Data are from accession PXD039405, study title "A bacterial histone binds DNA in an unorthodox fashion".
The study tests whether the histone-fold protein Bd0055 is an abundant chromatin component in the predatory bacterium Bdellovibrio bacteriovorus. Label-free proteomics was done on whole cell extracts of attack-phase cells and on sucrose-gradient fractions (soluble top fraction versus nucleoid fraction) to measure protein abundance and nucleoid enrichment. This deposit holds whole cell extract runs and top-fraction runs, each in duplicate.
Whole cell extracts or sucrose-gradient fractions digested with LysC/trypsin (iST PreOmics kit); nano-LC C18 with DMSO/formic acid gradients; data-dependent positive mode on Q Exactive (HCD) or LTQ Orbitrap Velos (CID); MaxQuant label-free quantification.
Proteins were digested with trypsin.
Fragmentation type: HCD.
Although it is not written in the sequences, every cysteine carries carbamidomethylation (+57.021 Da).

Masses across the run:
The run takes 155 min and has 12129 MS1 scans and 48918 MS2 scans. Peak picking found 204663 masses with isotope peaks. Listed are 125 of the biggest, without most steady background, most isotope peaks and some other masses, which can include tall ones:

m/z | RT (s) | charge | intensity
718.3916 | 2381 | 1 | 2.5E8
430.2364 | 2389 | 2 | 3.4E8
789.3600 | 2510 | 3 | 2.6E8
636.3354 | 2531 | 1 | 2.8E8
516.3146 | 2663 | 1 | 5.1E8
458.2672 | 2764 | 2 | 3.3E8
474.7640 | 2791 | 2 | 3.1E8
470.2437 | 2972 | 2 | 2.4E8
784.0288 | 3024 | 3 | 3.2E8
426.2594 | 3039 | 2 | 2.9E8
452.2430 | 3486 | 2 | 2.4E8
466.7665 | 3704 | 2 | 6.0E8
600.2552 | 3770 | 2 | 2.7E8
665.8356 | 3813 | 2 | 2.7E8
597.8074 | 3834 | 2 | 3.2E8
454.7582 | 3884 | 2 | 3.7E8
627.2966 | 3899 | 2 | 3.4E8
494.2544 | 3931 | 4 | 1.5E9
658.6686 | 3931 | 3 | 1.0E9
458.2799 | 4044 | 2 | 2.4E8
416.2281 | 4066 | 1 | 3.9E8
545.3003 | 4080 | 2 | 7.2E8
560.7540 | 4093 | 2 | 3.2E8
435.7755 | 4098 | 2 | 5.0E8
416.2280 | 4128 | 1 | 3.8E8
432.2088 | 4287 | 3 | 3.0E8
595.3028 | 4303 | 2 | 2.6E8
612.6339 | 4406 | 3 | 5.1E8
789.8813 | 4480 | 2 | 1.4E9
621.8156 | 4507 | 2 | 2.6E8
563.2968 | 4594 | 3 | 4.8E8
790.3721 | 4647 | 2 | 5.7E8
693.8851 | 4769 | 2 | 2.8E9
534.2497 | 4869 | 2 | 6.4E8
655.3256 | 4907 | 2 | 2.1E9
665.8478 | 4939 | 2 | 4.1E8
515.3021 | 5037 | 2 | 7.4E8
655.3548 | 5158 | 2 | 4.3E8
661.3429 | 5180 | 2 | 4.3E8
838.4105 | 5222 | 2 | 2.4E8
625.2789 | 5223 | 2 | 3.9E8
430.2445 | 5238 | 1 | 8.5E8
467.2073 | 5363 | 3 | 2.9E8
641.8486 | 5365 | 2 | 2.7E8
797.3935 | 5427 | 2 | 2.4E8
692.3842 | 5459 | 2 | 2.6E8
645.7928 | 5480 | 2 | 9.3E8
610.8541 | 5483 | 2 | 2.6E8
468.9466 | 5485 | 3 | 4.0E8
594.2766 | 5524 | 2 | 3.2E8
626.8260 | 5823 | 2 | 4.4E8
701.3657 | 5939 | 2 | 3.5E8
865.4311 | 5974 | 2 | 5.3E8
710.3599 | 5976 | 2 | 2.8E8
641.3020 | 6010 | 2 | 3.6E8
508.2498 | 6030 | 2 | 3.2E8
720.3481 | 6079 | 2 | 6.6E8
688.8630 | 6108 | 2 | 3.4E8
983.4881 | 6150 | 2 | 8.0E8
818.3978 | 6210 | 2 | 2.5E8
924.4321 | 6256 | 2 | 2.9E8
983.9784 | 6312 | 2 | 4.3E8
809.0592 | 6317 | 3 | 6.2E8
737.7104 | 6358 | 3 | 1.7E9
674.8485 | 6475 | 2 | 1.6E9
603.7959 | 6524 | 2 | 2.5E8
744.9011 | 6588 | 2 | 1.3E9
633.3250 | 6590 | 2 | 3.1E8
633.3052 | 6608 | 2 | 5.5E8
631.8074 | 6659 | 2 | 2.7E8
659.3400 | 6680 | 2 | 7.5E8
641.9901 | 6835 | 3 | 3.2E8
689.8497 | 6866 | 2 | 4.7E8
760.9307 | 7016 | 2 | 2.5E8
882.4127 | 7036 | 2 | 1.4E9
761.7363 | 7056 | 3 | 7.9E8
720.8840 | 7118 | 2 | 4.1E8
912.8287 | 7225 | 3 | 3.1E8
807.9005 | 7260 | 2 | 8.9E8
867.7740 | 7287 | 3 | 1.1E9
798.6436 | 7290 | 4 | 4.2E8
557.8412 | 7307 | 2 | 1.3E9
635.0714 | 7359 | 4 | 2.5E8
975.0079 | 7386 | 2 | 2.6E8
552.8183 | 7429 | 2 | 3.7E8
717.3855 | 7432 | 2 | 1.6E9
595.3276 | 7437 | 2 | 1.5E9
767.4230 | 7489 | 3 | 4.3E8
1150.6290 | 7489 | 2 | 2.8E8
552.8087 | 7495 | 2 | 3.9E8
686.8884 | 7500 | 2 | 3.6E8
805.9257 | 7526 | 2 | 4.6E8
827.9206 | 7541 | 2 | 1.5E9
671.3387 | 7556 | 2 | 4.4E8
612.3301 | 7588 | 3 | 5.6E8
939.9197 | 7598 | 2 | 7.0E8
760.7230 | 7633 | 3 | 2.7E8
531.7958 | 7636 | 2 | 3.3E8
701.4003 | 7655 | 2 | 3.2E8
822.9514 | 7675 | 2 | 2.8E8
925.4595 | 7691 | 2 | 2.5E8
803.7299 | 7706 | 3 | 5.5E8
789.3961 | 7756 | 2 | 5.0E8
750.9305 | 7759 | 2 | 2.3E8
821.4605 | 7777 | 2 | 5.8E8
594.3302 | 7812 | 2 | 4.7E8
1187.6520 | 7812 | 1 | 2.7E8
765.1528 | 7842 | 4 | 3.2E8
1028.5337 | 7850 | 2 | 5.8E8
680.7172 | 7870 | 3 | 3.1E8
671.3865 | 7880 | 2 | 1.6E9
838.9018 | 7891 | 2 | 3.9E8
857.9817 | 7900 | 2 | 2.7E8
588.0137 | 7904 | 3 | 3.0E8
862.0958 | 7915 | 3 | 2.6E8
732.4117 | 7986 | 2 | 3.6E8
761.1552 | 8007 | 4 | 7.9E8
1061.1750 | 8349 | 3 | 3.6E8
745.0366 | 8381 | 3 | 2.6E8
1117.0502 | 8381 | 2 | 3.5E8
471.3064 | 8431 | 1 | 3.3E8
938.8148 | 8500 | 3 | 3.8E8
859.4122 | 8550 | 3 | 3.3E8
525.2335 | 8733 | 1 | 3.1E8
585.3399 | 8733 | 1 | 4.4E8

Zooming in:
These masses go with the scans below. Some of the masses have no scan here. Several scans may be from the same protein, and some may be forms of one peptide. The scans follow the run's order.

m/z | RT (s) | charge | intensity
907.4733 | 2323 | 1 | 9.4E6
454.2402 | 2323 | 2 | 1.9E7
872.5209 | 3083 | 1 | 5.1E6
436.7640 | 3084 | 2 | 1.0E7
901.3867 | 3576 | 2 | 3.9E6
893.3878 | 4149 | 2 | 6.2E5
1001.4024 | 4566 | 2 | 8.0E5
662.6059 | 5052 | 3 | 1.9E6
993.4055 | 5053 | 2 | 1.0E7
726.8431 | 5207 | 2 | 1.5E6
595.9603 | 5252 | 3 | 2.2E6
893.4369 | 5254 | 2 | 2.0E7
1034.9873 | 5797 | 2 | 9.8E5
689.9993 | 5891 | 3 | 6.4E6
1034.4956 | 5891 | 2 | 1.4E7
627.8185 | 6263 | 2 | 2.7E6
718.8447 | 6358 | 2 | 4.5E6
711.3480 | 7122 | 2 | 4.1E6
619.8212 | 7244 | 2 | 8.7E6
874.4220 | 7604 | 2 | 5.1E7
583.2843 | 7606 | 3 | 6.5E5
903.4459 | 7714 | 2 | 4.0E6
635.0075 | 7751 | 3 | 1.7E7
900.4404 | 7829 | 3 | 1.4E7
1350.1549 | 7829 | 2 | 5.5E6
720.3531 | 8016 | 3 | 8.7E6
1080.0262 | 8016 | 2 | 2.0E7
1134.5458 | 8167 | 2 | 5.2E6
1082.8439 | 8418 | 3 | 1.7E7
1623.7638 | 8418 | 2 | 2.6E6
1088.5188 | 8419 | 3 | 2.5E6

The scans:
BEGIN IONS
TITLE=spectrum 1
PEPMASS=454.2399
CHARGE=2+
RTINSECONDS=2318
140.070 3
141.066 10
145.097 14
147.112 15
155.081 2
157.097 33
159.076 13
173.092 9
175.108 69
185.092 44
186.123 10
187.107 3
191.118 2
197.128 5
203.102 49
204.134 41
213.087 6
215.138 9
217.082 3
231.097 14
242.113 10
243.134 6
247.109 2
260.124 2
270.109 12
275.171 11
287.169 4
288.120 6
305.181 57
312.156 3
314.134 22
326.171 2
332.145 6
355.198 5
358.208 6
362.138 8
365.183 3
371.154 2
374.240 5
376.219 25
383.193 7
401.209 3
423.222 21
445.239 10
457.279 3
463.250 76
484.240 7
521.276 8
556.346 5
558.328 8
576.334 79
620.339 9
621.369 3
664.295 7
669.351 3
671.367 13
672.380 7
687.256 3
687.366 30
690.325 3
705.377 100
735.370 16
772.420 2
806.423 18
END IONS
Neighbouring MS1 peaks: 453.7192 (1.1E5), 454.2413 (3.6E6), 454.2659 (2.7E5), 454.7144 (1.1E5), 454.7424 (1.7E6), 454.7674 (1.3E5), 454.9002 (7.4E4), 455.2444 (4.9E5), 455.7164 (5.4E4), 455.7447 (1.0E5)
Proposed peptides:
1. TTELSATGK | secure
Labelled peaks:
705.377 → y_7
576.334 → y_6
463.250 → y_5
175.108 → a_2
305.181 → y_3
203.102 → b_2
185.092 → b_2-H2O
204.134 → y_2
687.366 → y_7-H2O
376.219 → y_4
314.134 → b_3-H2O
806.423 → y_8
147.112 → y_1
231.097 → TE internal
159.076 → SA internal
141.066 → SA-H2O internal
186.123 → y_2-H2O
242.113 → SAT-H2O internal
215.138 → EL-CO internal
558.328 → y_6-H2O
213.087 → TE-H2O internal
332.145 → b_3
243.134 → EL internal
358.208 → y_4-H2O
287.169 → y_3-H2O
187.107 → y_2-NH3
260.124 → SAT internal
Further peaks fit a co-eluting peptide: ATDVM[+15.9949]VAGK, 2+, precursor 454.23. Ions: b_2 173.092, y_3 275.171, b_3 288.120, y_4 374.240, y_5 521.276, y_6 620.339, y_7 735.370

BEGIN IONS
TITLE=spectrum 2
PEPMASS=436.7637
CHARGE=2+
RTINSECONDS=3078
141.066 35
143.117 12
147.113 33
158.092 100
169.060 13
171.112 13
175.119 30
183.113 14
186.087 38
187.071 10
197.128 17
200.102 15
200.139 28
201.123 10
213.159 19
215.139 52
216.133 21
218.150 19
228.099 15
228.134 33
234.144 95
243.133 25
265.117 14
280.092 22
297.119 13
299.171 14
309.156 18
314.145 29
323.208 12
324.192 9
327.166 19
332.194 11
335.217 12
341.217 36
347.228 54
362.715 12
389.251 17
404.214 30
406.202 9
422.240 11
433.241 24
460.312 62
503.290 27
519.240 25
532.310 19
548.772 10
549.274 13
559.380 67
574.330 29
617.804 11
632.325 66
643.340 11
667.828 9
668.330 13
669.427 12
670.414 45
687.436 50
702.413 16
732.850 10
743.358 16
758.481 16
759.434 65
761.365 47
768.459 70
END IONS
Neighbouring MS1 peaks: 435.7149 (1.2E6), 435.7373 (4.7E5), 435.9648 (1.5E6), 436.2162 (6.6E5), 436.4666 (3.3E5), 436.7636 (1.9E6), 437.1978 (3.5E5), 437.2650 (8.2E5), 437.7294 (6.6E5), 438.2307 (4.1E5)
Proposed peptides:
1. NAQVLISK | secure
Labelled peaks:
158.092 → a_2
234.144 → y_2
559.380 → y_5
460.312 → y_4
347.228 → y_3
687.436 → y_6
670.414 → y_6-NH3
186.087 → b_2
341.217 → QVL internal
147.113 → y_1
314.145 → b_3
216.133 → y_2-H2O
758.481 → y_7
299.171 → AQV internal
297.119 → b_3-NH3
169.060 → b_2-NH3
335.217 → y_6-H2O^2
669.427 → y_6-H2O

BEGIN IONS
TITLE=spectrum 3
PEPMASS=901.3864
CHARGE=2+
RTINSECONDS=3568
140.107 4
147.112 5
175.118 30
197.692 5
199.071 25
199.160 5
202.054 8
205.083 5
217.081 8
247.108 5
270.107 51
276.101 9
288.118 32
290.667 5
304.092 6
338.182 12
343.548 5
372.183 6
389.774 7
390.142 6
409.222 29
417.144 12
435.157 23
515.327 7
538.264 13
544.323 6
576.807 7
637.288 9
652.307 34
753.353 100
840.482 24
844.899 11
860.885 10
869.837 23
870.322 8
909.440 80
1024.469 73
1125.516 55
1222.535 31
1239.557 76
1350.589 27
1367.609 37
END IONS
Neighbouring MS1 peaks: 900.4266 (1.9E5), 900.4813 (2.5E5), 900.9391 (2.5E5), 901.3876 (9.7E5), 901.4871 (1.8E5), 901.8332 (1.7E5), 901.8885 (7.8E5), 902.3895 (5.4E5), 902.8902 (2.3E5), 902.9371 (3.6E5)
Proposed peptides:
1. DTAM[+15.9949]QNTDGVTNEAYR | secure
Labelled peaks:
753.353 → y_6
909.440 → y_8
1239.557 → y_11
1024.469 → y_9
1125.516 → y_10
270.107 → b_3-H2O
1367.609 → y_12
652.307 → y_5
288.118 → b_3
1222.535 → y_11-NH3
175.118 → y_1
409.222 → y_3
1350.589 → y_12-NH3
199.071 → b_2-H2O
435.157 → b_4
538.264 → y_4
417.144 → b_4-H2O
338.182 → y_2
276.101 → M[+15.9949]Q internal
217.081 → b_2
390.142 → M[+15.9949]QN internal

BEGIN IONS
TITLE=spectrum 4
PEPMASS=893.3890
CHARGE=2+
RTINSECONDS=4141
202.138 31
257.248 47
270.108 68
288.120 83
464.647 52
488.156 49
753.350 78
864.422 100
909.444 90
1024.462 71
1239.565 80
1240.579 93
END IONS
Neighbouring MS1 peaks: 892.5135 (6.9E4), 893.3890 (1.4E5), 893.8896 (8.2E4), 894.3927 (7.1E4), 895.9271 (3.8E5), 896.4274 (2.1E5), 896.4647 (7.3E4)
Relative to scan 3, this peptide measures about 15.99 Da lighter. The peaks in common include that scan's b_3, y_6, y_8, y_9 and y_11.
Proposed peptides:
1. DTAMQNTDGVTNEAYR | probable
Labelled peaks:
909.444 → y_8
288.120 → b_3
1239.565 → y_11
753.350 → y_6
1024.462 → y_9
270.108 → b_3-H2O

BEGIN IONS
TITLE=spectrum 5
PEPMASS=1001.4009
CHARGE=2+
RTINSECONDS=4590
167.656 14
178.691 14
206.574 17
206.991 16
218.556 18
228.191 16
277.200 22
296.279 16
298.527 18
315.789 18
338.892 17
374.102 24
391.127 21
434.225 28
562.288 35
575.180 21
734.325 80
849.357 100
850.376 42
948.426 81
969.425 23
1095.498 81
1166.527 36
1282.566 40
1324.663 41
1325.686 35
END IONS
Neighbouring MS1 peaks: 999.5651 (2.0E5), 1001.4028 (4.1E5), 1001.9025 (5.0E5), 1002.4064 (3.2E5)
Proposed peptides:
1. QDM[+15.9949]SNEDAFVDGDGAATDK | probable
Labelled peaks:
849.357 → y_9
1095.498 → y_11
948.426 → y_10
734.325 → y_8
1166.527 → y_12
562.288 → y_6
434.225 → y_4
374.102 → b_3-NH3
575.180 → b_5-NH3
391.127 → b_3

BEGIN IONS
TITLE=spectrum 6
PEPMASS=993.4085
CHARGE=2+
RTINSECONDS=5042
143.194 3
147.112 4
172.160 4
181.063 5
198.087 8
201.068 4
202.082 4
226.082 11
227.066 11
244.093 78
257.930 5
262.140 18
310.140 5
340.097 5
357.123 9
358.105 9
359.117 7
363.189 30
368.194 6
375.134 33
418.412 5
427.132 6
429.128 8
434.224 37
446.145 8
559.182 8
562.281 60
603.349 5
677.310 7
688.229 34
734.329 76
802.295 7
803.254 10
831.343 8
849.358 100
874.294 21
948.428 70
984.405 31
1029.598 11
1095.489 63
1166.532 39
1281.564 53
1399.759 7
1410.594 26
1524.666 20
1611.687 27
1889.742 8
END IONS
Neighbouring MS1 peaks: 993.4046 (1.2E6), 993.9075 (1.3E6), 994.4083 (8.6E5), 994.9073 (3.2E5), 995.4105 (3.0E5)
Against scan 5, this peptide measures about 15.98 Da lighter. Shared peaks include scan 5's y_4, y_6, y_8, y_9, y_10, y_11 and y_12. Moved by the same mass: that scan's b_3 to 375.134.
Proposed peptides:
1. QDMSNEDAFVDGDGAATDK | secure
Labelled peaks:
849.358 → y_9
244.093 → b_2
734.329 → y_8
948.428 → y_10
1095.489 → y_11
562.281 → y_6
1281.564 → y_13
1166.532 → y_12
434.224 → y_4
688.229 → b_6-NH3
375.134 → b_3
984.405 → precursor-H2O^2
363.189 → y_3
1611.687 → y_16
1410.594 → y_14
874.294 → b_8-NH3
1524.666 → y_15
262.140 → y_2
227.066 → b_2-NH3
226.082 → b_2-H2O
803.254 → b_7-NH3
358.105 → b_3-NH3
357.123 → b_3-H2O
559.182 → b_5-NH3
831.343 → y_9-H2O
677.310 → y_7
147.112 → y_1
202.082 → SN internal

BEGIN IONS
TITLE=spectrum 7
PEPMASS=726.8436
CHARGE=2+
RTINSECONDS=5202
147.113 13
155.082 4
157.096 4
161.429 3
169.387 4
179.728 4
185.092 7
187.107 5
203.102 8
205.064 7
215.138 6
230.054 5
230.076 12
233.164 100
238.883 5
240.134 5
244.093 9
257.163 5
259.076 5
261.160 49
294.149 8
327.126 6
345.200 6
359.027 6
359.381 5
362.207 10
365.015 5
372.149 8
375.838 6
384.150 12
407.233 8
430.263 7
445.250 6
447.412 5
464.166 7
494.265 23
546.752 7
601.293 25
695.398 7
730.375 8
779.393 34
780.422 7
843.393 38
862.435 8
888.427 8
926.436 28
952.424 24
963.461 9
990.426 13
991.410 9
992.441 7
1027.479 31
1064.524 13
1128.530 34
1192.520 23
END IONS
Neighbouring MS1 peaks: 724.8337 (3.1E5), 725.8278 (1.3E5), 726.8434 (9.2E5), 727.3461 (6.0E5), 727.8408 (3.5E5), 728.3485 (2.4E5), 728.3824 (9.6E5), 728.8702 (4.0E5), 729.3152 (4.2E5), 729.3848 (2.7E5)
Proposed peptides:
1. FLTTM[+15.9949]GYESLM[+15.9949]K | secure
Labelled peaks:
233.164 → a_2
261.160 → b_2
843.393 → y_7
1128.530 → y_10-CH4SO
779.393 → y_7-CH4SO
1027.479 → y_9-CH4SO
926.436 → y_8-CH4SO
494.265 → y_4
1192.520 → y_10
147.113 → y_1
990.426 → y_8
362.207 → b_3
407.233 → y_3
294.149 → y_2
203.102 → TT internal
205.064 → M[+15.9949]G internal
185.092 → TT-H2O internal
430.263 → y_4-CH4SO
445.250 → b_4-H2O
215.138 → LT internal

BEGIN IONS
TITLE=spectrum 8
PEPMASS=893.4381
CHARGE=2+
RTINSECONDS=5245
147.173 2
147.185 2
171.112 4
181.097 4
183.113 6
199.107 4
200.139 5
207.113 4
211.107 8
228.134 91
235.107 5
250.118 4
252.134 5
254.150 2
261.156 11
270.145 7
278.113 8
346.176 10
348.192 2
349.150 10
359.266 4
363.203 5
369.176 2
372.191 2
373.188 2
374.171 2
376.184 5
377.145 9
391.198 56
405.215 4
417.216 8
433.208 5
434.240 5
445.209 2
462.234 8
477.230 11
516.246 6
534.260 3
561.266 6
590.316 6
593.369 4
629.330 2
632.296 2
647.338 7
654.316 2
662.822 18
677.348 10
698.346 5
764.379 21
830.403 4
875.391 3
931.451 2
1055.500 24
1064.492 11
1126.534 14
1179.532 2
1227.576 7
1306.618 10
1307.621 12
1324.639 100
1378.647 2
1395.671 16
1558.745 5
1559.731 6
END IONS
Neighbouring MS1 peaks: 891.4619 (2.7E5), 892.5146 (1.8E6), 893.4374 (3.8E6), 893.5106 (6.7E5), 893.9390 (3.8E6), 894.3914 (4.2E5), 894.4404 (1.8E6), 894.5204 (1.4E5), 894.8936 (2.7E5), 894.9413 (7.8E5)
Proposed peptides:
1. LNYAPTAYQSSLTDNK | secure
Labelled peaks:
1324.639 → y_12
228.134 → b_2
391.198 → b_3
1055.500 → y_9
764.379 → y_7
662.822 → y_12^2
1395.671 → y_13
1126.534 → y_10
1307.621 → y_12-NH3
477.230 → y_4
261.156 → y_2
1306.618 → y_12-H2O
677.348 → y_6
349.150 → NYA internal
278.113 → NY internal
462.234 → b_4
211.107 → b_2-NH3
1227.576 → y_11
270.145 → APT internal
561.266 → PTAYQ internal
590.316 → y_5
698.346 → y_13^2
433.208 → YAPT internal
434.240 → a_4
363.203 → a_3
376.184 → y_3
235.107 → YA internal
1558.745 → y_14
252.134 → APT-H2O internal
200.139 → a_2
199.107 → PT internal
250.118 → NY-CO internal
181.097 → PT-H2O internal
171.112 → PT-CO internal
207.113 → YA-CO internal
373.188 → b_3-H2O
445.209 → b_4-NH3
1378.647 → y_13-NH3
1179.532 → b_11-NH3
374.171 → b_3-NH3

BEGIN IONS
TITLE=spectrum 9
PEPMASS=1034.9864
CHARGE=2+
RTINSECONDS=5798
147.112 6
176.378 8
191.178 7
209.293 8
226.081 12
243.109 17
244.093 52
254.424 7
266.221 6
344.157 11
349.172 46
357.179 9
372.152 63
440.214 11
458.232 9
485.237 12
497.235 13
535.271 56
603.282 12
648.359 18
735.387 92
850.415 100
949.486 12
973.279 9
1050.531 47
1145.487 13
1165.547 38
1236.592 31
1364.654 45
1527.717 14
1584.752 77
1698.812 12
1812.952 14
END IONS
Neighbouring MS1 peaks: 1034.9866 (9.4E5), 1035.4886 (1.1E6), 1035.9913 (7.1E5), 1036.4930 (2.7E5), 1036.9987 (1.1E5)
Proposed peptides:
1. GANEIGYGAADTVN[+0.9840]SISVSDK | secure
Labelled peaks:
850.415 → y_8
735.387 → y_7
1584.752 → y_16
372.152 → b_4
535.271 → y_5
244.093 → NE internal
1050.531 → y_10
349.172 → y_3
1364.654 → y_14
1165.547 → y_11
1236.592 → y_12
648.359 → y_6
243.109 → b_3
1527.717 → y_15
226.081 → b_3-NH3
949.486 → y_9
485.237 → b_5
344.157 → a_4
357.179 → NEI internal
147.112 → y_1

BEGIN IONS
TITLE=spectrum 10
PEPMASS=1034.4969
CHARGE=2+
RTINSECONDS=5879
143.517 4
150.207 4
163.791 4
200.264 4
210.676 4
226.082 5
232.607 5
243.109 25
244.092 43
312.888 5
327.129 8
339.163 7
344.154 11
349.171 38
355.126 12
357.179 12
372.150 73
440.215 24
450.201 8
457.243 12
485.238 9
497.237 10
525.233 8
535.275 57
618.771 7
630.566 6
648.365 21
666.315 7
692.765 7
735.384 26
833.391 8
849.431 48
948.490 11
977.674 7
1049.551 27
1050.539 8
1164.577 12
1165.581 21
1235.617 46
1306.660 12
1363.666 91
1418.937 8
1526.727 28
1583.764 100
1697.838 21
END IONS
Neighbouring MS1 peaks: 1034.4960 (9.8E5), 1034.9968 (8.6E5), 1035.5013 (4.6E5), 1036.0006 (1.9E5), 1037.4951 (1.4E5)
Against scan 9, this peptide measures about 0.98 Da lighter. Shared peaks include that scan's b_3, b_4, b_5, y_3, y_5, y_6 and y_7. Moved by the same mass: that scan's y_8 to 849.431, y_9 to 948.490, y_10 to 1049.551, y_11 to 1164.577, y_12 to 1235.617.
Proposed peptides:
1. GANEIGYGAADTVNSISVSDK | secure
Labelled peaks:
1583.764 → y_16
1363.666 → y_14
372.150 → b_4
535.275 → y_5
849.431 → y_8
1235.617 → y_12
244.092 → NE internal
349.171 → y_3
1526.727 → y_15
1049.551 → y_10
735.384 → y_7
243.109 → b_3
648.365 → y_6
1164.577 → y_11
355.126 → b_4-NH3
357.179 → NEI internal
457.243 → a_5
1306.660 → y_13
948.490 → y_9
485.238 → b_5
833.391 → b_9
525.233 → b_6-NH3
226.082 → b_3-NH3

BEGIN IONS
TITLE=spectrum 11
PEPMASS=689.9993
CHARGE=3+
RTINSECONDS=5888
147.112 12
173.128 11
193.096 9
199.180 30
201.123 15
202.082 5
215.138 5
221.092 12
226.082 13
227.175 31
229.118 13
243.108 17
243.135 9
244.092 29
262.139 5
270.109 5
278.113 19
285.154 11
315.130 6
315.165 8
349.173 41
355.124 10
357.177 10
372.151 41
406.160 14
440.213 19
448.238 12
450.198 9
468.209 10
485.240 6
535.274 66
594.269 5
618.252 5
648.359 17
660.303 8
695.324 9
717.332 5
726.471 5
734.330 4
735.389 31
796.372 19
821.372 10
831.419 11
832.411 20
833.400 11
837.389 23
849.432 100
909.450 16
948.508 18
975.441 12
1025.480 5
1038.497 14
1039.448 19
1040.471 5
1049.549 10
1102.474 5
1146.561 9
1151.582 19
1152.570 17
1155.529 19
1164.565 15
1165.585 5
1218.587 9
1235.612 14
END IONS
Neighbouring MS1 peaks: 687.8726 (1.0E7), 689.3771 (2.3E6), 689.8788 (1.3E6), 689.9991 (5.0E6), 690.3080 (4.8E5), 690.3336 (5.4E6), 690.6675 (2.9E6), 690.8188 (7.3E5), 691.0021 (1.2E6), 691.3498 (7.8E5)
The same neutral mass as scan 10, at another charge and at about the same time. Shared peaks include scan 10's y_5, y_6, y_7, y_8, y_9, y_10, y_11 and y_12.
Proposed peptides:
1. GANEIGYGAADTVNSISVSDK | secure
Labelled peaks:
849.432 → y_8
535.274 → y_5
349.173 → y_3
372.151 → b_4
735.389 → y_7
244.092 → NE internal
832.411 → y_8-NH3
278.113 → GYG internal
948.508 → y_9
243.108 → b_3
648.359 → y_6
201.123 → TV internal
1164.565 → y_11
1235.612 → y_12
226.082 → b_3-NH3
147.112 → y_1
221.092 → GY internal
448.238 → y_4
173.128 → TV-CO internal
831.419 → y_8-H2O
1049.549 → y_10
355.124 → b_4-NH3
468.209 → b_5-NH3
357.177 → NEI internal
193.096 → GY-CO internal
243.135 → EI internal
1218.587 → y_12-NH3
1146.561 → y_11-H2O
315.165 → TVN internal
315.130 → ANE internal
485.240 → b_5
262.139 → y_2
215.138 → EI-CO internal
202.082 → NS internal
1102.474 → b_12-H2O

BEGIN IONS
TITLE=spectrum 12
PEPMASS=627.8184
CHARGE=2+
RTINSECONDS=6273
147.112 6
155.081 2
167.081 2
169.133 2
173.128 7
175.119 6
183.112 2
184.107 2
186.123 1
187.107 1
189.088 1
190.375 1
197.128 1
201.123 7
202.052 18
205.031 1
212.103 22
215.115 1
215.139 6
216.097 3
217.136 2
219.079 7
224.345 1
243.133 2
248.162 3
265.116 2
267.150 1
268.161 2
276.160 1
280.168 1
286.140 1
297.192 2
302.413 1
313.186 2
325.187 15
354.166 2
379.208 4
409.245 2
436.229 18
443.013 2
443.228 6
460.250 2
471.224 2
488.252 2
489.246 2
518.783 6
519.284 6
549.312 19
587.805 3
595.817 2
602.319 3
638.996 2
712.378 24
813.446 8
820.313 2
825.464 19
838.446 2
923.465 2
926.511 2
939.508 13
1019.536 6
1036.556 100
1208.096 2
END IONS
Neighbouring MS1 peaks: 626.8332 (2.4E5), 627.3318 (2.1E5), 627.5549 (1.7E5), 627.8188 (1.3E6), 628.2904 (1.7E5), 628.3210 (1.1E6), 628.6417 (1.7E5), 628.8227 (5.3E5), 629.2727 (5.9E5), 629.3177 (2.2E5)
Proposed peptides:
1. AM[+15.9949]PNLYIGFGR | secure
Labelled peaks:
1036.556 → y_9
712.378 → y_6
212.103 → PN internal
825.464 → y_7
549.312 → y_5
436.229 → y_4
325.187 → PNL internal
939.508 → y_8
219.079 → b_2
519.284 → y_9^2 13C
175.119 → y_1
518.783 → y_9^2
1019.536 → y_9-NH3
379.208 → y_3
488.252 → PNLY internal
155.081 → b_2-CH4SO
595.817 → precursor-CH4SO^2
184.107 → PN-CO internal
215.115 → y_2-NH3

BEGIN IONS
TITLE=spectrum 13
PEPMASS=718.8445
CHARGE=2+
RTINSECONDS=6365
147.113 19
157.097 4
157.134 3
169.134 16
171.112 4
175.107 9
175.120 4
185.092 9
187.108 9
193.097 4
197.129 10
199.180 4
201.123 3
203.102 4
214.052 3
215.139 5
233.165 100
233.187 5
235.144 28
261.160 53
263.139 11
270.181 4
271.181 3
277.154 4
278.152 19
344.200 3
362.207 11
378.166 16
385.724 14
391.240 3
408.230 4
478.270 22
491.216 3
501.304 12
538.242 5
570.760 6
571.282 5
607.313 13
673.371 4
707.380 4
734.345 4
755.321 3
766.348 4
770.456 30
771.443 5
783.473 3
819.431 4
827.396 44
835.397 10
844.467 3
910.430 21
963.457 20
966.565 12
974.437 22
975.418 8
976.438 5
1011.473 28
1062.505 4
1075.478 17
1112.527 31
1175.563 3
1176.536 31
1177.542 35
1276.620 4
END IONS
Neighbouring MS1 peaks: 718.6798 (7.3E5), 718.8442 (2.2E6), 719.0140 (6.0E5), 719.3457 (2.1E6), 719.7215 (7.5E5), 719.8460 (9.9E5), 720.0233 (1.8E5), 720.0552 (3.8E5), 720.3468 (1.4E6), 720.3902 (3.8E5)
Relative to scan 7, the neutral mass is about 16.00 Da lighter. Shared peaks include that scan's b_2, b_3 and y_1. Shifted by that mass: scan 7's y_2 to 278.152, y_3 to 391.240, y_4 to 478.270, y_7 to 827.396, y_8 to 974.437.
Proposed peptides:
1. FLTTM[+15.9949]GYESLMK | secure
Labelled peaks:
233.165 → a_2
261.160 → b_2
827.396 → y_7
1177.542 → y_10 13C
1112.527 → y_10-CH4SO
1176.536 → y_10
974.437 → y_8
478.270 → y_4
910.430 → y_8-CH4SO
147.113 → y_1
278.152 → y_2
1075.478 → y_9
607.313 → y_5
362.207 → b_3
197.129 → LT-H2O internal
175.107 → TT-CO internal
185.092 → TT-H2O internal
215.139 → LT internal
538.242 → y_9^2
203.102 → TT internal
201.123 → SL internal
391.240 → y_3
344.200 → b_3-H2O

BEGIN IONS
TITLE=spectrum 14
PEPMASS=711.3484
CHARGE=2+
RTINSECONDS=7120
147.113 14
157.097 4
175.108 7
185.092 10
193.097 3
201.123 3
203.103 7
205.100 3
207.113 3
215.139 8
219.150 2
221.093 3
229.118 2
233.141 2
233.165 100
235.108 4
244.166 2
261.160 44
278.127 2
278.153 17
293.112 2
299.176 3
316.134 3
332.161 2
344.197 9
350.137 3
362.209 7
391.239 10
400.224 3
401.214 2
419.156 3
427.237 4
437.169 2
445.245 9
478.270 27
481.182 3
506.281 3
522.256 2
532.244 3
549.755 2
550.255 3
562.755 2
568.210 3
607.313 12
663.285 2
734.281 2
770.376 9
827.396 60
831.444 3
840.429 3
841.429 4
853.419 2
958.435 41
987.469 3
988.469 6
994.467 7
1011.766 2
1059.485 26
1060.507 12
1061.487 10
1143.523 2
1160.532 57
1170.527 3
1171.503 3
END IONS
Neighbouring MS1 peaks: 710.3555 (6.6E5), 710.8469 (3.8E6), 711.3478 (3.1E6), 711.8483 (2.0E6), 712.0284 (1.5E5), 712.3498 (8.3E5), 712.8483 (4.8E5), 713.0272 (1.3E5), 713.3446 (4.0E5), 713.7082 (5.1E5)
Proposed peptides:
1. FLTTMGYESLMK via the M+1 peak | secure
Labelled peaks:
233.165 → a_2
827.396 → y_7
1160.532 → y_10
261.160 → b_2
958.435 → y_8
478.270 → y_4
1059.485 → y_9
278.153 → y_2
147.113 → y_1
607.313 → y_5
185.092 → TT-H2O internal
391.239 → y_3
445.245 → b_4-H2O
770.376 → y_6
344.197 → b_3-H2O
215.139 → LT internal
203.103 → TT internal
175.108 → TT-CO internal
362.209 → b_3
201.123 → SL internal
221.093 → GY internal
193.097 → GY-CO internal
350.137 → GYE internal
332.161 → SLM internal
437.169 → GYES internal
293.112 → YE internal

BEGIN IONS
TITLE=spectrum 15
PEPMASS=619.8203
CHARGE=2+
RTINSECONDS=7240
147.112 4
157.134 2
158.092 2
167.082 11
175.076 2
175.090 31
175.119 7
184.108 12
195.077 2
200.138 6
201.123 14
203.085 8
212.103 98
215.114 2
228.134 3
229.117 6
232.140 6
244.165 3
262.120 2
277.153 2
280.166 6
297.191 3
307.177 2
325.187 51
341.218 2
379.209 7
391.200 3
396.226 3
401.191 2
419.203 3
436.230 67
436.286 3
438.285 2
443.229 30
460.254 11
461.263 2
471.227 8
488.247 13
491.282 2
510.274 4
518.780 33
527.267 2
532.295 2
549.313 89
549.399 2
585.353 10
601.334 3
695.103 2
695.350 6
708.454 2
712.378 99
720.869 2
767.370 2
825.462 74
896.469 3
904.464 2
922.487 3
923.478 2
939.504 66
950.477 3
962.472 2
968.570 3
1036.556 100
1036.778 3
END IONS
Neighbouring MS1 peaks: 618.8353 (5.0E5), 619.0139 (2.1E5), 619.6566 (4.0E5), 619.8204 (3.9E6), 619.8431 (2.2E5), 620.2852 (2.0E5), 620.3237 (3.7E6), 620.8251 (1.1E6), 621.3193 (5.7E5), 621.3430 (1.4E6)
Against scan 12, the neutral mass is about 16.00 Da lighter. Shared peaks include scan 12's y_3, y_4, y_5, y_6, y_7, y_8, y_9 and y_9^2. Moved by the same mass: that scan's b_2 to 203.085.
Proposed peptides:
1. AMPNLYIGFGR | secure
Labelled peaks:
1036.556 → y_9
712.378 → y_6
212.103 → PN internal
549.313 → y_5
825.462 → y_7
436.230 → y_4
939.504 → y_8
325.187 → PNL internal
518.780 → y_9^2
175.090 → a_2
488.247 → PNLY internal
184.108 → PN-CO internal
203.085 → b_2
175.119 → y_1
379.209 → y_3
200.138 → NL-CO internal
232.140 → y_2
695.350 → y_6-NH3
510.274 → y_9-NH3^2
419.203 → y_4-NH3
391.200 → NLY internal
601.334 → PNLYI internal
228.134 → NL internal
215.114 → y_2-NH3
158.092 → y_1-NH3
262.120 → GFG internal
527.267 → b_5
277.153 → LY internal

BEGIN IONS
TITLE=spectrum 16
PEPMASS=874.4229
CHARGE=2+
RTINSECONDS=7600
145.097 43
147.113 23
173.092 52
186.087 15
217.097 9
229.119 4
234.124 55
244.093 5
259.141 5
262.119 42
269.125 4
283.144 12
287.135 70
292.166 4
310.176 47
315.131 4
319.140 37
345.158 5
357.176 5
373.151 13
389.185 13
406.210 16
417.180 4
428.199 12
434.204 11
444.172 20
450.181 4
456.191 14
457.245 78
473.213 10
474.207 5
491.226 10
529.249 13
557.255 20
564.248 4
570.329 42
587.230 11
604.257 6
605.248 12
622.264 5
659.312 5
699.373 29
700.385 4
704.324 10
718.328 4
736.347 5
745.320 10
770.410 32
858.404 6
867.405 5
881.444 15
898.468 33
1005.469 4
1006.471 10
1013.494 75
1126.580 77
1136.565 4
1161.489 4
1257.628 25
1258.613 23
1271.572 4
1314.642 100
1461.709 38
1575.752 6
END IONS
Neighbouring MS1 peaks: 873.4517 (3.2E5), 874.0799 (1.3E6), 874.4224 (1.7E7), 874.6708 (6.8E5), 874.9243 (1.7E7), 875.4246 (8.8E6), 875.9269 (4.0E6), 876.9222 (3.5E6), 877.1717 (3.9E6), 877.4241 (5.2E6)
Proposed peptides:
1. TANFGMLDQAEIFYK | secure
Labelled peaks:
1314.642 → y_11
457.245 → y_3
1126.580 → y_9
1013.494 → y_8
287.135 → b_3
234.124 → NF-CO internal
173.092 → b_2
310.176 → y_2
145.097 → a_2
262.119 → NF internal
570.329 → y_4
1461.709 → y_12
319.140 → NFG internal
898.468 → y_7
770.410 → y_6
699.373 → y_5
1257.628 → y_10
147.113 → y_1
444.172 → DQAE internal
406.210 → a_4
186.087 → AN internal
881.444 → y_7-NH3
434.204 → b_4
473.213 → b_5-H2O
491.226 → b_5
1575.752 → y_13
604.257 → b_6-H2O
259.141 → a_3
244.093 → DQ internal
357.176 → LDQ internal
622.264 → b_6
292.166 → y_2-H2O
229.119 → LD internal
417.180 → b_4-NH3
269.125 → b_3-H2O
315.131 → DQA internal
1161.489 → b_11-NH3
718.328 → b_7-NH3
450.181 → NFGM internal

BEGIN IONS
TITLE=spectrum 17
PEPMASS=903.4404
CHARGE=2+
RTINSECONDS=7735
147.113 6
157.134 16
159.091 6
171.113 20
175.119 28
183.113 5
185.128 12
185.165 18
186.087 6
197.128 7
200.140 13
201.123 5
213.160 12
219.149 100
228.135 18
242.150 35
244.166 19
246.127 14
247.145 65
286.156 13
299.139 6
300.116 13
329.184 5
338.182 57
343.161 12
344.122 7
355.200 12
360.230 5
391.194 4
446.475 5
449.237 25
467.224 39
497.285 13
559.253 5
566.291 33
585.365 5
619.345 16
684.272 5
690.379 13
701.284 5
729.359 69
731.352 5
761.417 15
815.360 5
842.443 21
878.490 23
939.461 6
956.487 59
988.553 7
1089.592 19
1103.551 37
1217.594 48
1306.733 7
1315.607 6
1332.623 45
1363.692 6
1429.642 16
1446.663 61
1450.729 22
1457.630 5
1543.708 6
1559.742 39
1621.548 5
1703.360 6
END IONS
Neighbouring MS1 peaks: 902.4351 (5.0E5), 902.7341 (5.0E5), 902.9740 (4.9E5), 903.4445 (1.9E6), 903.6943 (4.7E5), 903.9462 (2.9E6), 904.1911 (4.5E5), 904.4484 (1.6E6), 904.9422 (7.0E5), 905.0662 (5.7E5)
Proposed peptides:
1. FVLNDNFNLYVEYR | probable
Labelled peaks:
219.149 → a_2
729.359 → y_5
247.145 → b_2
1446.663 → y_11
956.487 → y_7
338.182 → y_2
1217.594 → y_9
1332.623 → y_10
1559.742 → y_12
467.224 → y_3
1103.551 → y_8
566.291 → y_4
175.119 → y_1
842.443 → y_6
228.135 → LN internal
185.165 → VL-CO internal
1429.642 → y_11-NH3
200.140 → LN-CO internal
213.160 → VL internal
343.161 → LND internal
344.122 → NDN internal
939.461 → y_7-NH3
1315.607 → y_10-NH3
360.230 → b_3

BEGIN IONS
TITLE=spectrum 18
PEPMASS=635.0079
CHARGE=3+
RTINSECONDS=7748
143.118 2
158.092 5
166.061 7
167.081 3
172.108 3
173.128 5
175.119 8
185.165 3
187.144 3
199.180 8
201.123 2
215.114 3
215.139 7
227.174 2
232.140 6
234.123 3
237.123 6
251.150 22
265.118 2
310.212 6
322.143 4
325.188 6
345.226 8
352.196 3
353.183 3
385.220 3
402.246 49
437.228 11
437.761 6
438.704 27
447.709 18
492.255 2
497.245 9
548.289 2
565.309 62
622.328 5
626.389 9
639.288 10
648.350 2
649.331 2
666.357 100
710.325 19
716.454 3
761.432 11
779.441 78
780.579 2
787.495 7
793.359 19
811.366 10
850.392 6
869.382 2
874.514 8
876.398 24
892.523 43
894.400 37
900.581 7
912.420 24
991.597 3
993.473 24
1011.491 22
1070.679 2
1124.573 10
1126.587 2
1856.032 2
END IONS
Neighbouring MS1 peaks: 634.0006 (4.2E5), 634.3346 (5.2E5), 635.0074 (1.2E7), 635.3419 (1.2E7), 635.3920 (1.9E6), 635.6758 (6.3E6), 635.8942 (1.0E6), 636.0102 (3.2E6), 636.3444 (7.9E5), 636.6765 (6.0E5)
Proposed peptides:
1. LHWSDATTVLLTYGLGR | secure
Labelled peaks:
666.357 → y_6
779.441 → y_7
565.309 → y_5
402.246 → y_4
892.523 → y_8
993.473 → b_9-H2O
912.420 → b_8
1011.491 → b_9
251.150 → b_2
710.325 → b_6
793.359 → b_7-H2O
447.709 → b_8-H2O^2
761.432 → y_7-H2O
437.228 → b_3
811.366 → b_7
639.288 → b_5
1124.573 → b_10
497.245 → b_9-H2O^2
874.514 → y_8-H2O
175.119 → y_1
199.180 → LL-CO internal
345.226 → y_3
215.139 → LT internal
232.140 → y_2
237.123 → TY-CO internal
437.761 → y_8-H2O^2
158.092 → y_1-NH3
173.128 → TV-CO internal
215.114 → y_2-NH3
187.144 → LT-CO internal
991.597 → y_9
385.220 → y_4-NH3
265.118 → TY internal
648.350 → y_6-H2O
649.331 → y_6-NH3
227.174 → LL internal
201.123 → TV internal

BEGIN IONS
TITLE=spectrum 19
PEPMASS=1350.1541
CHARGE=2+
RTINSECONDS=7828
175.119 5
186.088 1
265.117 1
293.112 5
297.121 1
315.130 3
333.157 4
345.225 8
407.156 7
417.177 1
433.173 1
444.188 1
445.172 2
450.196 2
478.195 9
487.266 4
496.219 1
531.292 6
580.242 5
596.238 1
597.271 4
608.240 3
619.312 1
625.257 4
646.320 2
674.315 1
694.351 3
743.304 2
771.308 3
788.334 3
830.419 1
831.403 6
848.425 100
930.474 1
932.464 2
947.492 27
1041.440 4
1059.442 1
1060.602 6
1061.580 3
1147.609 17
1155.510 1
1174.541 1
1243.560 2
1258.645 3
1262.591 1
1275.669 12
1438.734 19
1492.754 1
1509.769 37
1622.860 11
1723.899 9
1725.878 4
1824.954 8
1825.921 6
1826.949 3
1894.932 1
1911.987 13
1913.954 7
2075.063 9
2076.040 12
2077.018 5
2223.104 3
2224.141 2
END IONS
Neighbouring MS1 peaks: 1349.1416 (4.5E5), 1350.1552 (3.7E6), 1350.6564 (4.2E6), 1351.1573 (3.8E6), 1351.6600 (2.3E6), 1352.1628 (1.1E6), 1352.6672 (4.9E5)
Proposed peptides:
1. YENAFYSTTIAYQSIVPGYGEGLR | secure
Labelled peaks:
848.425 → y_8
1509.769 → y_14
947.492 → y_9
1438.734 → y_13
1147.609 → y_11
1911.987 → y_18
1275.669 → y_12
1622.860 → y_15
2075.063 → y_19
478.195 → b_4
1723.899 → y_16
345.225 → y_3
1824.954 → y_17
407.156 → b_3
531.292 → y_5
831.403 → y_8-NH3
175.119 → y_1
293.112 → b_2
625.257 → b_5
333.157 → NAF internal
597.271 → a_5
788.334 → b_6
1258.645 → y_12-NH3
771.308 → b_6-NH3
608.240 → b_5-NH3
315.130 → ENA internal
694.351 → y_6
450.196 → a_4
1243.560 → b_11-H2O
496.219 → NAFY internal
1059.442 → b_9-H2O
297.121 → ENA-H2O internal
830.419 → y_8-H2O
265.117 → a_2
1492.754 → y_14-NH3
930.474 → y_9-NH3
1894.932 → y_18-NH3
186.088 → NA internal

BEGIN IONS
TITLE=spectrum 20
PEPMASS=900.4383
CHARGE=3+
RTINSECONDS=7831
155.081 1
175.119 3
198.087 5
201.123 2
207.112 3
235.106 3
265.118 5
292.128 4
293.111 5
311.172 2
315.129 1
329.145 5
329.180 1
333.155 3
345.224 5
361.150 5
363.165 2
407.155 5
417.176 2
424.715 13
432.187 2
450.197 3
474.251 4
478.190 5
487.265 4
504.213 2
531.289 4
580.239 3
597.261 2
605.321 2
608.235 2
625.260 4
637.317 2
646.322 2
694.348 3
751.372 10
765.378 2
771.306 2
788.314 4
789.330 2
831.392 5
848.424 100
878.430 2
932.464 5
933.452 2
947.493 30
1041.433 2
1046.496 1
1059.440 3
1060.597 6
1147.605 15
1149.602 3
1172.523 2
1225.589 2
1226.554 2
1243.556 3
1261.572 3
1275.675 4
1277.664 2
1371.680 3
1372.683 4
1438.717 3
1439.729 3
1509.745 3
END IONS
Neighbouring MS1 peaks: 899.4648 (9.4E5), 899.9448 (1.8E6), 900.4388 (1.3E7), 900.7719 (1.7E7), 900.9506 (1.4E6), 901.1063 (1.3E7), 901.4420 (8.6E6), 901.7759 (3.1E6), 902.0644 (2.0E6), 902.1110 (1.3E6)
The same neutral mass as scan 19, in a different charge state and at about the same time. The peaks in common include that scan's y_5, y_6, y_8, y_9, y_11, y_12, y_13 and y_14.
Proposed peptides:
1. YENAFYSTTIAYQSIVPGYGEGLR | secure
Labelled peaks:
848.424 → y_8
947.493 → y_9
1147.605 → y_11
424.715 → y_8^2
751.372 → y_7
265.118 → a_2
345.224 → y_3
478.190 → b_4
831.392 → y_8-NH3
407.155 → b_3
293.111 → b_2
531.289 → y_5
625.260 → b_5
1275.675 → y_12
788.314 → b_6
474.251 → y_9^2
292.128 → YQ internal
175.119 → y_1
207.112 → AY-CO internal
694.348 → y_6
1243.556 → b_11-H2O
1439.729 → y_13 13C
333.155 → NAF internal
235.106 → AY internal
1509.745 → y_14
450.197 → a_4
1059.440 → b_9-H2O
1438.717 → y_13
1261.572 → b_11
1172.523 → b_10-H2O
771.306 → b_6-NH3
608.235 → b_5-NH3
363.165 → AYQ internal
311.172 → QSI-H2O internal
201.123 → SI internal
155.081 → PG internal
315.129 → ENA internal
329.180 → QSI internal

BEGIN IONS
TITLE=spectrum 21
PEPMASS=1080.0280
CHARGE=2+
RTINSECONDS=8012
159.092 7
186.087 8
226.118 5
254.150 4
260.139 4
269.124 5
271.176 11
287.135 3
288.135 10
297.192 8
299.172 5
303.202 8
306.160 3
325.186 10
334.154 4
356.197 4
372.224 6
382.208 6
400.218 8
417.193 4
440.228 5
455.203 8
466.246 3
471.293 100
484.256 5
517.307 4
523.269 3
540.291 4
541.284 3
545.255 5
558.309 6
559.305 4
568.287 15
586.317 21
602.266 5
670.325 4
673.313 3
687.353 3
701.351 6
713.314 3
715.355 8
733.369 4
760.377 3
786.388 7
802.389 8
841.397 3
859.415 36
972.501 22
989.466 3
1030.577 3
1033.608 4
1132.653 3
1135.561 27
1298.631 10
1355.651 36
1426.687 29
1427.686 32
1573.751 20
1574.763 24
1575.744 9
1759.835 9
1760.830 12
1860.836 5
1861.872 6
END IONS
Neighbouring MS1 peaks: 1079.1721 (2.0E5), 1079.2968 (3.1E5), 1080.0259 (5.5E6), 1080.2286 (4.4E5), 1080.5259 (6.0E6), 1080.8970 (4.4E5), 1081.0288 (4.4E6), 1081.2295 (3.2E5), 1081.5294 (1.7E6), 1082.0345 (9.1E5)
Proposed peptides:
1. GAGLTWFAGYYLGTDDPAGVK | secure
Labelled peaks:
471.293 → y_5
859.415 → y_9
1355.651 → y_13
1427.686 → y_14 13C
1426.687 → y_14
1135.561 → y_11
1574.763 → b_15 13C
972.501 → y_10
586.317 → y_6
1573.751 → b_15
568.287 → y_11^2
1760.830 → y_16 13C
271.176 → a_4
1298.631 → y_12
288.135 → TW internal
325.186 → PAGV internal
1759.835 → y_16
802.389 → y_8
400.218 → b_5
303.202 → y_3
715.355 → b_7-H2O
186.087 → b_3
159.092 → immonium W
786.388 → b_8-H2O
382.208 → b_5-H2O
701.351 → y_7
372.224 → a_5
299.172 → b_4
226.118 → PAG internal
260.139 → TW-CO internal
334.154 → WF internal
733.369 → b_7
841.397 → y_9-H2O
306.160 → WF-CO internal

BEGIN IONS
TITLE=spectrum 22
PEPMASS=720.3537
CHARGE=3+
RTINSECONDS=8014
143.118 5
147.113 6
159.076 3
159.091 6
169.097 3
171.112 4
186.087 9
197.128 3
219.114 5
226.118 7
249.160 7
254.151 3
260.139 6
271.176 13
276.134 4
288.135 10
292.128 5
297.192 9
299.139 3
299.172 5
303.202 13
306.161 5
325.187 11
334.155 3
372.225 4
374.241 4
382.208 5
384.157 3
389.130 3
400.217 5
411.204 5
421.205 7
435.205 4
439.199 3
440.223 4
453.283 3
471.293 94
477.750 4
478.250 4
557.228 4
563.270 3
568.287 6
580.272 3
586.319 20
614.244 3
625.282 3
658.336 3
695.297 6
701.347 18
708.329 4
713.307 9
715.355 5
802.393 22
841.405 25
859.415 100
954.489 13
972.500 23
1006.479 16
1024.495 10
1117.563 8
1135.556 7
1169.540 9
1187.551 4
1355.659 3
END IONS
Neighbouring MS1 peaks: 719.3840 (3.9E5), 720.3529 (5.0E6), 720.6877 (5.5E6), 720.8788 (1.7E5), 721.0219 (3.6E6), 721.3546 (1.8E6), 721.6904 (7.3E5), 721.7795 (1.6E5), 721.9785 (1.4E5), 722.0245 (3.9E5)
The same neutral mass as scan 21, in a different charge state and at about the same time. Shared peaks include that scan's y_6, y_7, y_8, y_9, y_10, y_11, y_11^2 and y_13.
Proposed peptides:
1. GAGLTWFAGYYLGTDDPAGVK | secure
Labelled peaks:
859.415 → y_9
471.293 → y_5
841.405 → y_9-H2O
972.500 → y_10
802.393 → y_8
586.319 → y_6
701.347 → y_7
1006.479 → b_10-H2O
954.489 → y_10-H2O
271.176 → a_4
303.202 → y_3
325.187 → PAGV internal
288.135 → TW internal
1024.495 → b_10
1169.540 → b_11-H2O
186.087 → b_3
226.118 → PAG internal
421.205 → y_9-H2O^2
1135.556 → y_11
147.113 → y_1
159.091 → immonium W
568.287 → y_11^2
260.139 → TW-CO internal
143.118 → GL-CO internal
299.172 → b_4
306.161 → WF-CO internal
715.355 → b_7-H2O
400.217 → b_5
382.208 → b_5-H2O
292.128 → AGY internal
219.114 → FA internal
276.134 → FAG internal
374.241 → y_4
372.225 → a_5
1187.551 → b_11
435.205 → TWF internal
171.112 → GL internal
478.250 → y_10-H2O^2 13C
477.750 → y_10-H2O^2
384.157 → GYY internal
334.155 → WF internal
439.199 → FAGY internal
159.076 → GT internal
169.097 → PA internal
389.130 → GTDD internal
1355.659 → y_13

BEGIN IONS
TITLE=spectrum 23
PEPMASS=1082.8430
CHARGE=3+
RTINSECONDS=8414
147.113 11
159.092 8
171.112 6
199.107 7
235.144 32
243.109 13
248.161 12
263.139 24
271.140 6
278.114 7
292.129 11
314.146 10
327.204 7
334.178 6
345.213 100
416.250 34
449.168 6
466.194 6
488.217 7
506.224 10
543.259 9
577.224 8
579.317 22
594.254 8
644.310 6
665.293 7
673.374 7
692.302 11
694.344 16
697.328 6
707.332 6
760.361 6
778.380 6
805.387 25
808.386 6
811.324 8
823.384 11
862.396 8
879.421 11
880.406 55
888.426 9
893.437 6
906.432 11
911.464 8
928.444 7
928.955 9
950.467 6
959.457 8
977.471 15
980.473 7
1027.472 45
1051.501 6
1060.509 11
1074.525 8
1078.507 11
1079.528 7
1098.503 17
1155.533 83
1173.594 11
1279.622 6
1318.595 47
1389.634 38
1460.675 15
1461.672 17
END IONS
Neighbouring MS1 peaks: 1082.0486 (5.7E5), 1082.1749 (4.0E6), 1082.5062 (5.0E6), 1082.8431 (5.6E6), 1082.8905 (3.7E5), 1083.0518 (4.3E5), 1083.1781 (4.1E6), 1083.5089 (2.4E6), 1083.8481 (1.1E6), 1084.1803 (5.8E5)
Proposed peptides:
1. YVAGDWLTATLSTYNQAAYGAFGEDYAPTK via the M+2 peak | secure
Labelled peaks:
345.213 → y_3
1155.533 → y_11
880.406 → y_8
1318.595 → y_12
1027.472 → y_9
1389.634 → y_13
416.250 → y_4
235.144 → a_2
805.387 → b_7
263.139 → b_2
579.317 → y_5
1461.672 → y_14 13C
1098.503 → y_10
694.344 → y_6
977.471 → b_9
1460.675 → y_14
243.109 → NQ internal
248.161 → y_2
1173.594 → b_11-H2O
692.302 → b_6
823.384 → y_7
292.129 → AYG internal
1060.509 → b_10-H2O
906.432 → b_8
147.113 → y_1
314.146 → NQA internal
506.224 → b_5
888.426 → b_8-H2O
862.396 → y_8-H2O
959.457 → b_9-H2O
159.092 → immonium W
327.204 → y_3-H2O
278.114 → YN internal
199.107 → PT internal
488.217 → b_5-H2O
449.168 → FGED internal
334.178 → b_3
271.140 → QAA internal
171.112 → VA internal
466.194 → STYN internal

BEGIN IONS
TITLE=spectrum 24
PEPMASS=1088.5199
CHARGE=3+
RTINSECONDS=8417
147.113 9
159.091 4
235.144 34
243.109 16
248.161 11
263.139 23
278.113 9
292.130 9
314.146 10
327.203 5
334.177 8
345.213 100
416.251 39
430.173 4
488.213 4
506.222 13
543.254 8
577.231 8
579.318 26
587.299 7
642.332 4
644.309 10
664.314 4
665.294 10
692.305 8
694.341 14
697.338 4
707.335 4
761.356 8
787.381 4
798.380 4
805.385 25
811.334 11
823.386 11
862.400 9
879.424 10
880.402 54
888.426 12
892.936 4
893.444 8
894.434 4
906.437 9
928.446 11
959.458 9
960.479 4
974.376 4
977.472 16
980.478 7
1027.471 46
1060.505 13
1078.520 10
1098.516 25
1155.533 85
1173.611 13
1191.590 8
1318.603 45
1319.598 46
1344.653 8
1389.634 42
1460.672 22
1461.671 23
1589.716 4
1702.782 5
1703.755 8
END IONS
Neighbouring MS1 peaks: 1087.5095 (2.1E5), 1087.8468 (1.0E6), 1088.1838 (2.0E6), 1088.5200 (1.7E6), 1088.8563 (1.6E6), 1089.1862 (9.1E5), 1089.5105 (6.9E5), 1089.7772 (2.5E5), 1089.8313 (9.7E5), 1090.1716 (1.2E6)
Proposed peptides:
1. YVAGDWLTATLSTYNQAAYGAFGEDYSPTK via the M+3 peak | probable
Labelled peaks:
345.213 → y_3
235.144 → a_2
805.385 → b_7
263.139 → b_2
977.472 → b_9
1060.505 → b_10-H2O
506.222 → b_5
888.426 → b_8-H2O
248.161 → y_2
1078.520 → b_10
314.146 → NQA internal
147.113 → y_1
959.458 → b_9-H2O
906.437 → b_8
292.130 → AYG internal
334.177 → b_3
692.305 → b_6
1191.590 → b_11
327.203 → y_3-H2O
159.091 → immonium W
430.173 → AGDW internal
488.213 → b_5-H2O
787.381 → b_7-H2O

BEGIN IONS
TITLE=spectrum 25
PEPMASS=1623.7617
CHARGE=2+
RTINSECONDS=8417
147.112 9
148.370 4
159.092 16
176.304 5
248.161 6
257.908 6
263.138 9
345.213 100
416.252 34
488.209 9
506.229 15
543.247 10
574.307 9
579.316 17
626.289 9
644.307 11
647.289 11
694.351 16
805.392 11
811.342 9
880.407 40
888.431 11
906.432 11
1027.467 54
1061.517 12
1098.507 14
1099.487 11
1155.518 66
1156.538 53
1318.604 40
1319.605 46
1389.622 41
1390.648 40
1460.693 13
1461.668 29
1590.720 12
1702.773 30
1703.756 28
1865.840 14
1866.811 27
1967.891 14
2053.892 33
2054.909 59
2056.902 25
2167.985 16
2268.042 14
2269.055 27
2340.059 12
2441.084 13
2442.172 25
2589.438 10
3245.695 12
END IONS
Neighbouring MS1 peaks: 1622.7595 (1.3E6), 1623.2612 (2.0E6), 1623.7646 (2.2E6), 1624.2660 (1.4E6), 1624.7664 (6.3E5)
Proposed peptides:
1. YVAGDWLTATLSTYN[+0.9840]QAAYGAFGEDYAPTK via the M+1 peak | favoured
2. YVAGDWLTATLSTYNQ[+0.9840]AAYGAFGEDYAPTK via the M+1 peak | outside chance
Labelled peaks under the best match:
345.213 → y_3
1155.518 → y_11
2054.909 → y_19
1027.467 → y_9
1319.605 → y_12 13C
1389.622 → y_13
880.407 → y_8
1318.604 → y_12
416.252 → y_4
1703.756 → y_16
1866.811 → y_17
2269.055 → y_21
579.316 → y_5
694.351 → y_6
159.092 → immonium W
2167.985 → y_20
506.229 → b_5
1098.507 → y_10
1967.891 → y_18
2441.084 → y_23
1460.693 → y_14
2340.059 → y_22
805.392 → b_7
888.431 → b_8-H2O
906.432 → b_8
488.209 → b_5-H2O
263.138 → b_2
147.112 → y_1
248.161 → y_2

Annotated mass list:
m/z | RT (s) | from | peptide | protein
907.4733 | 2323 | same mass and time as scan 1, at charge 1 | TTELSATGK | Porin (Q6MQN6)
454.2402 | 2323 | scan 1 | TTELSATGK | Porin (Q6MQN6)
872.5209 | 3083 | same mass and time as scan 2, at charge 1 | NAQVLISK | Porin (Q6MQN6)
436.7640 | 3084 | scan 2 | NAQVLISK | Porin (Q6MQN6)
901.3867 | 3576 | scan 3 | DTAM[+15.9949]QNTDGVTNEAYR | Porin (Q6MQN6)
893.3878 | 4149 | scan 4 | DTAMQNTDGVTNEAYR | Porin (Q6MQN6)
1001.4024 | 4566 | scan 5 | QDM[+15.9949]SNEDAFVDGDGAATDK | Porin (Q6MQN6)
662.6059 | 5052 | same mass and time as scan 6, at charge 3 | QDMSNEDAFVDGDGAATDK | Porin (Q6MQN6)
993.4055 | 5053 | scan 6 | QDMSNEDAFVDGDGAATDK | Porin (Q6MQN6)
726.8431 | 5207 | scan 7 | FLTTM[+15.9949]GYESLM[+15.9949]K | Porin (Q6MQN6)
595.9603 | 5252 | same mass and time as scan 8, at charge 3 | LNYAPTAYQSSLTDNK | Porin (Q6MQN6)
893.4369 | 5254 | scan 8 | LNYAPTAYQSSLTDNK | Porin (Q6MQN6)
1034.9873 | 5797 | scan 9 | GANEIGYGAADTVN[+0.9840]SISVSDK | Porin (Q6MQN6)
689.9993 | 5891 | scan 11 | GANEIGYGAADTVNSISVSDK | Porin (Q6MQN6)
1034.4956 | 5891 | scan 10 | GANEIGYGAADTVNSISVSDK | Porin (Q6MQN6)
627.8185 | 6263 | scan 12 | AM[+15.9949]PNLYIGFGR | Porin (Q6MQN6)
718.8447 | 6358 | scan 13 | FLTTM[+15.9949]GYESLMK | Porin (Q6MQN6)
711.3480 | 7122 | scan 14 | FLTTMGYESLMK via the M+1 peak | Porin (Q6MQN6)
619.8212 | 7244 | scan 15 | AMPNLYIGFGR | Porin (Q6MQN6)
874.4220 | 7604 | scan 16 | TANFGMLDQAEIFYK | Porin (Q6MQN6)
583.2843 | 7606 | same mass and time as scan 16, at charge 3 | TANFGMLDQAEIFYK | Porin (Q6MQN6)
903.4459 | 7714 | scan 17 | FVLNDNFNLYVEYR | Porin (Q6MQN6)
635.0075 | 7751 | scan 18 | LHWSDATTVLLTYGLGR | Porin (Q6MQN6)
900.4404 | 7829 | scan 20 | YENAFYSTTIAYQSIVPGYGEGLR | Porin (Q6MQN6)
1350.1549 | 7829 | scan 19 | YENAFYSTTIAYQSIVPGYGEGLR | Porin (Q6MQN6)
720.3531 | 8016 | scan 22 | GAGLTWFAGYYLGTDDPAGVK | Porin (Q6MQN6)
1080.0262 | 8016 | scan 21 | GAGLTWFAGYYLGTDDPAGVK | Porin (Q6MQN6)
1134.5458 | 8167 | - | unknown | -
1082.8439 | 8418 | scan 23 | YVAGDWLTATLSTYNQAAYGAFGEDYAPTK via the M+2 peak | Porin (Q6MQN6)
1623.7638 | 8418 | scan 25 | YVAGDWLTATLSTYN[+0.9840]QAAYGAFGEDYAPTK via the M+1 peak (uncertain) | Porin (Q6MQN6)
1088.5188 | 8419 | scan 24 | YVAGDWLTATLSTYNQAAYGAFGEDYSPTK via the M+3 peak | a variant or close relative of Porin (Q6MQN6)

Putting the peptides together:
- Scans 1, 2, 3, 4, 5, 6, 7, 8, 9, 10, 11, 12, 13, 14, 15, 16, 17, 18, 19, 20, 21, 22, 23, 24 and 25: 15 peptides of Porin (Bd0425, Q6MQN6) or of its close relatives.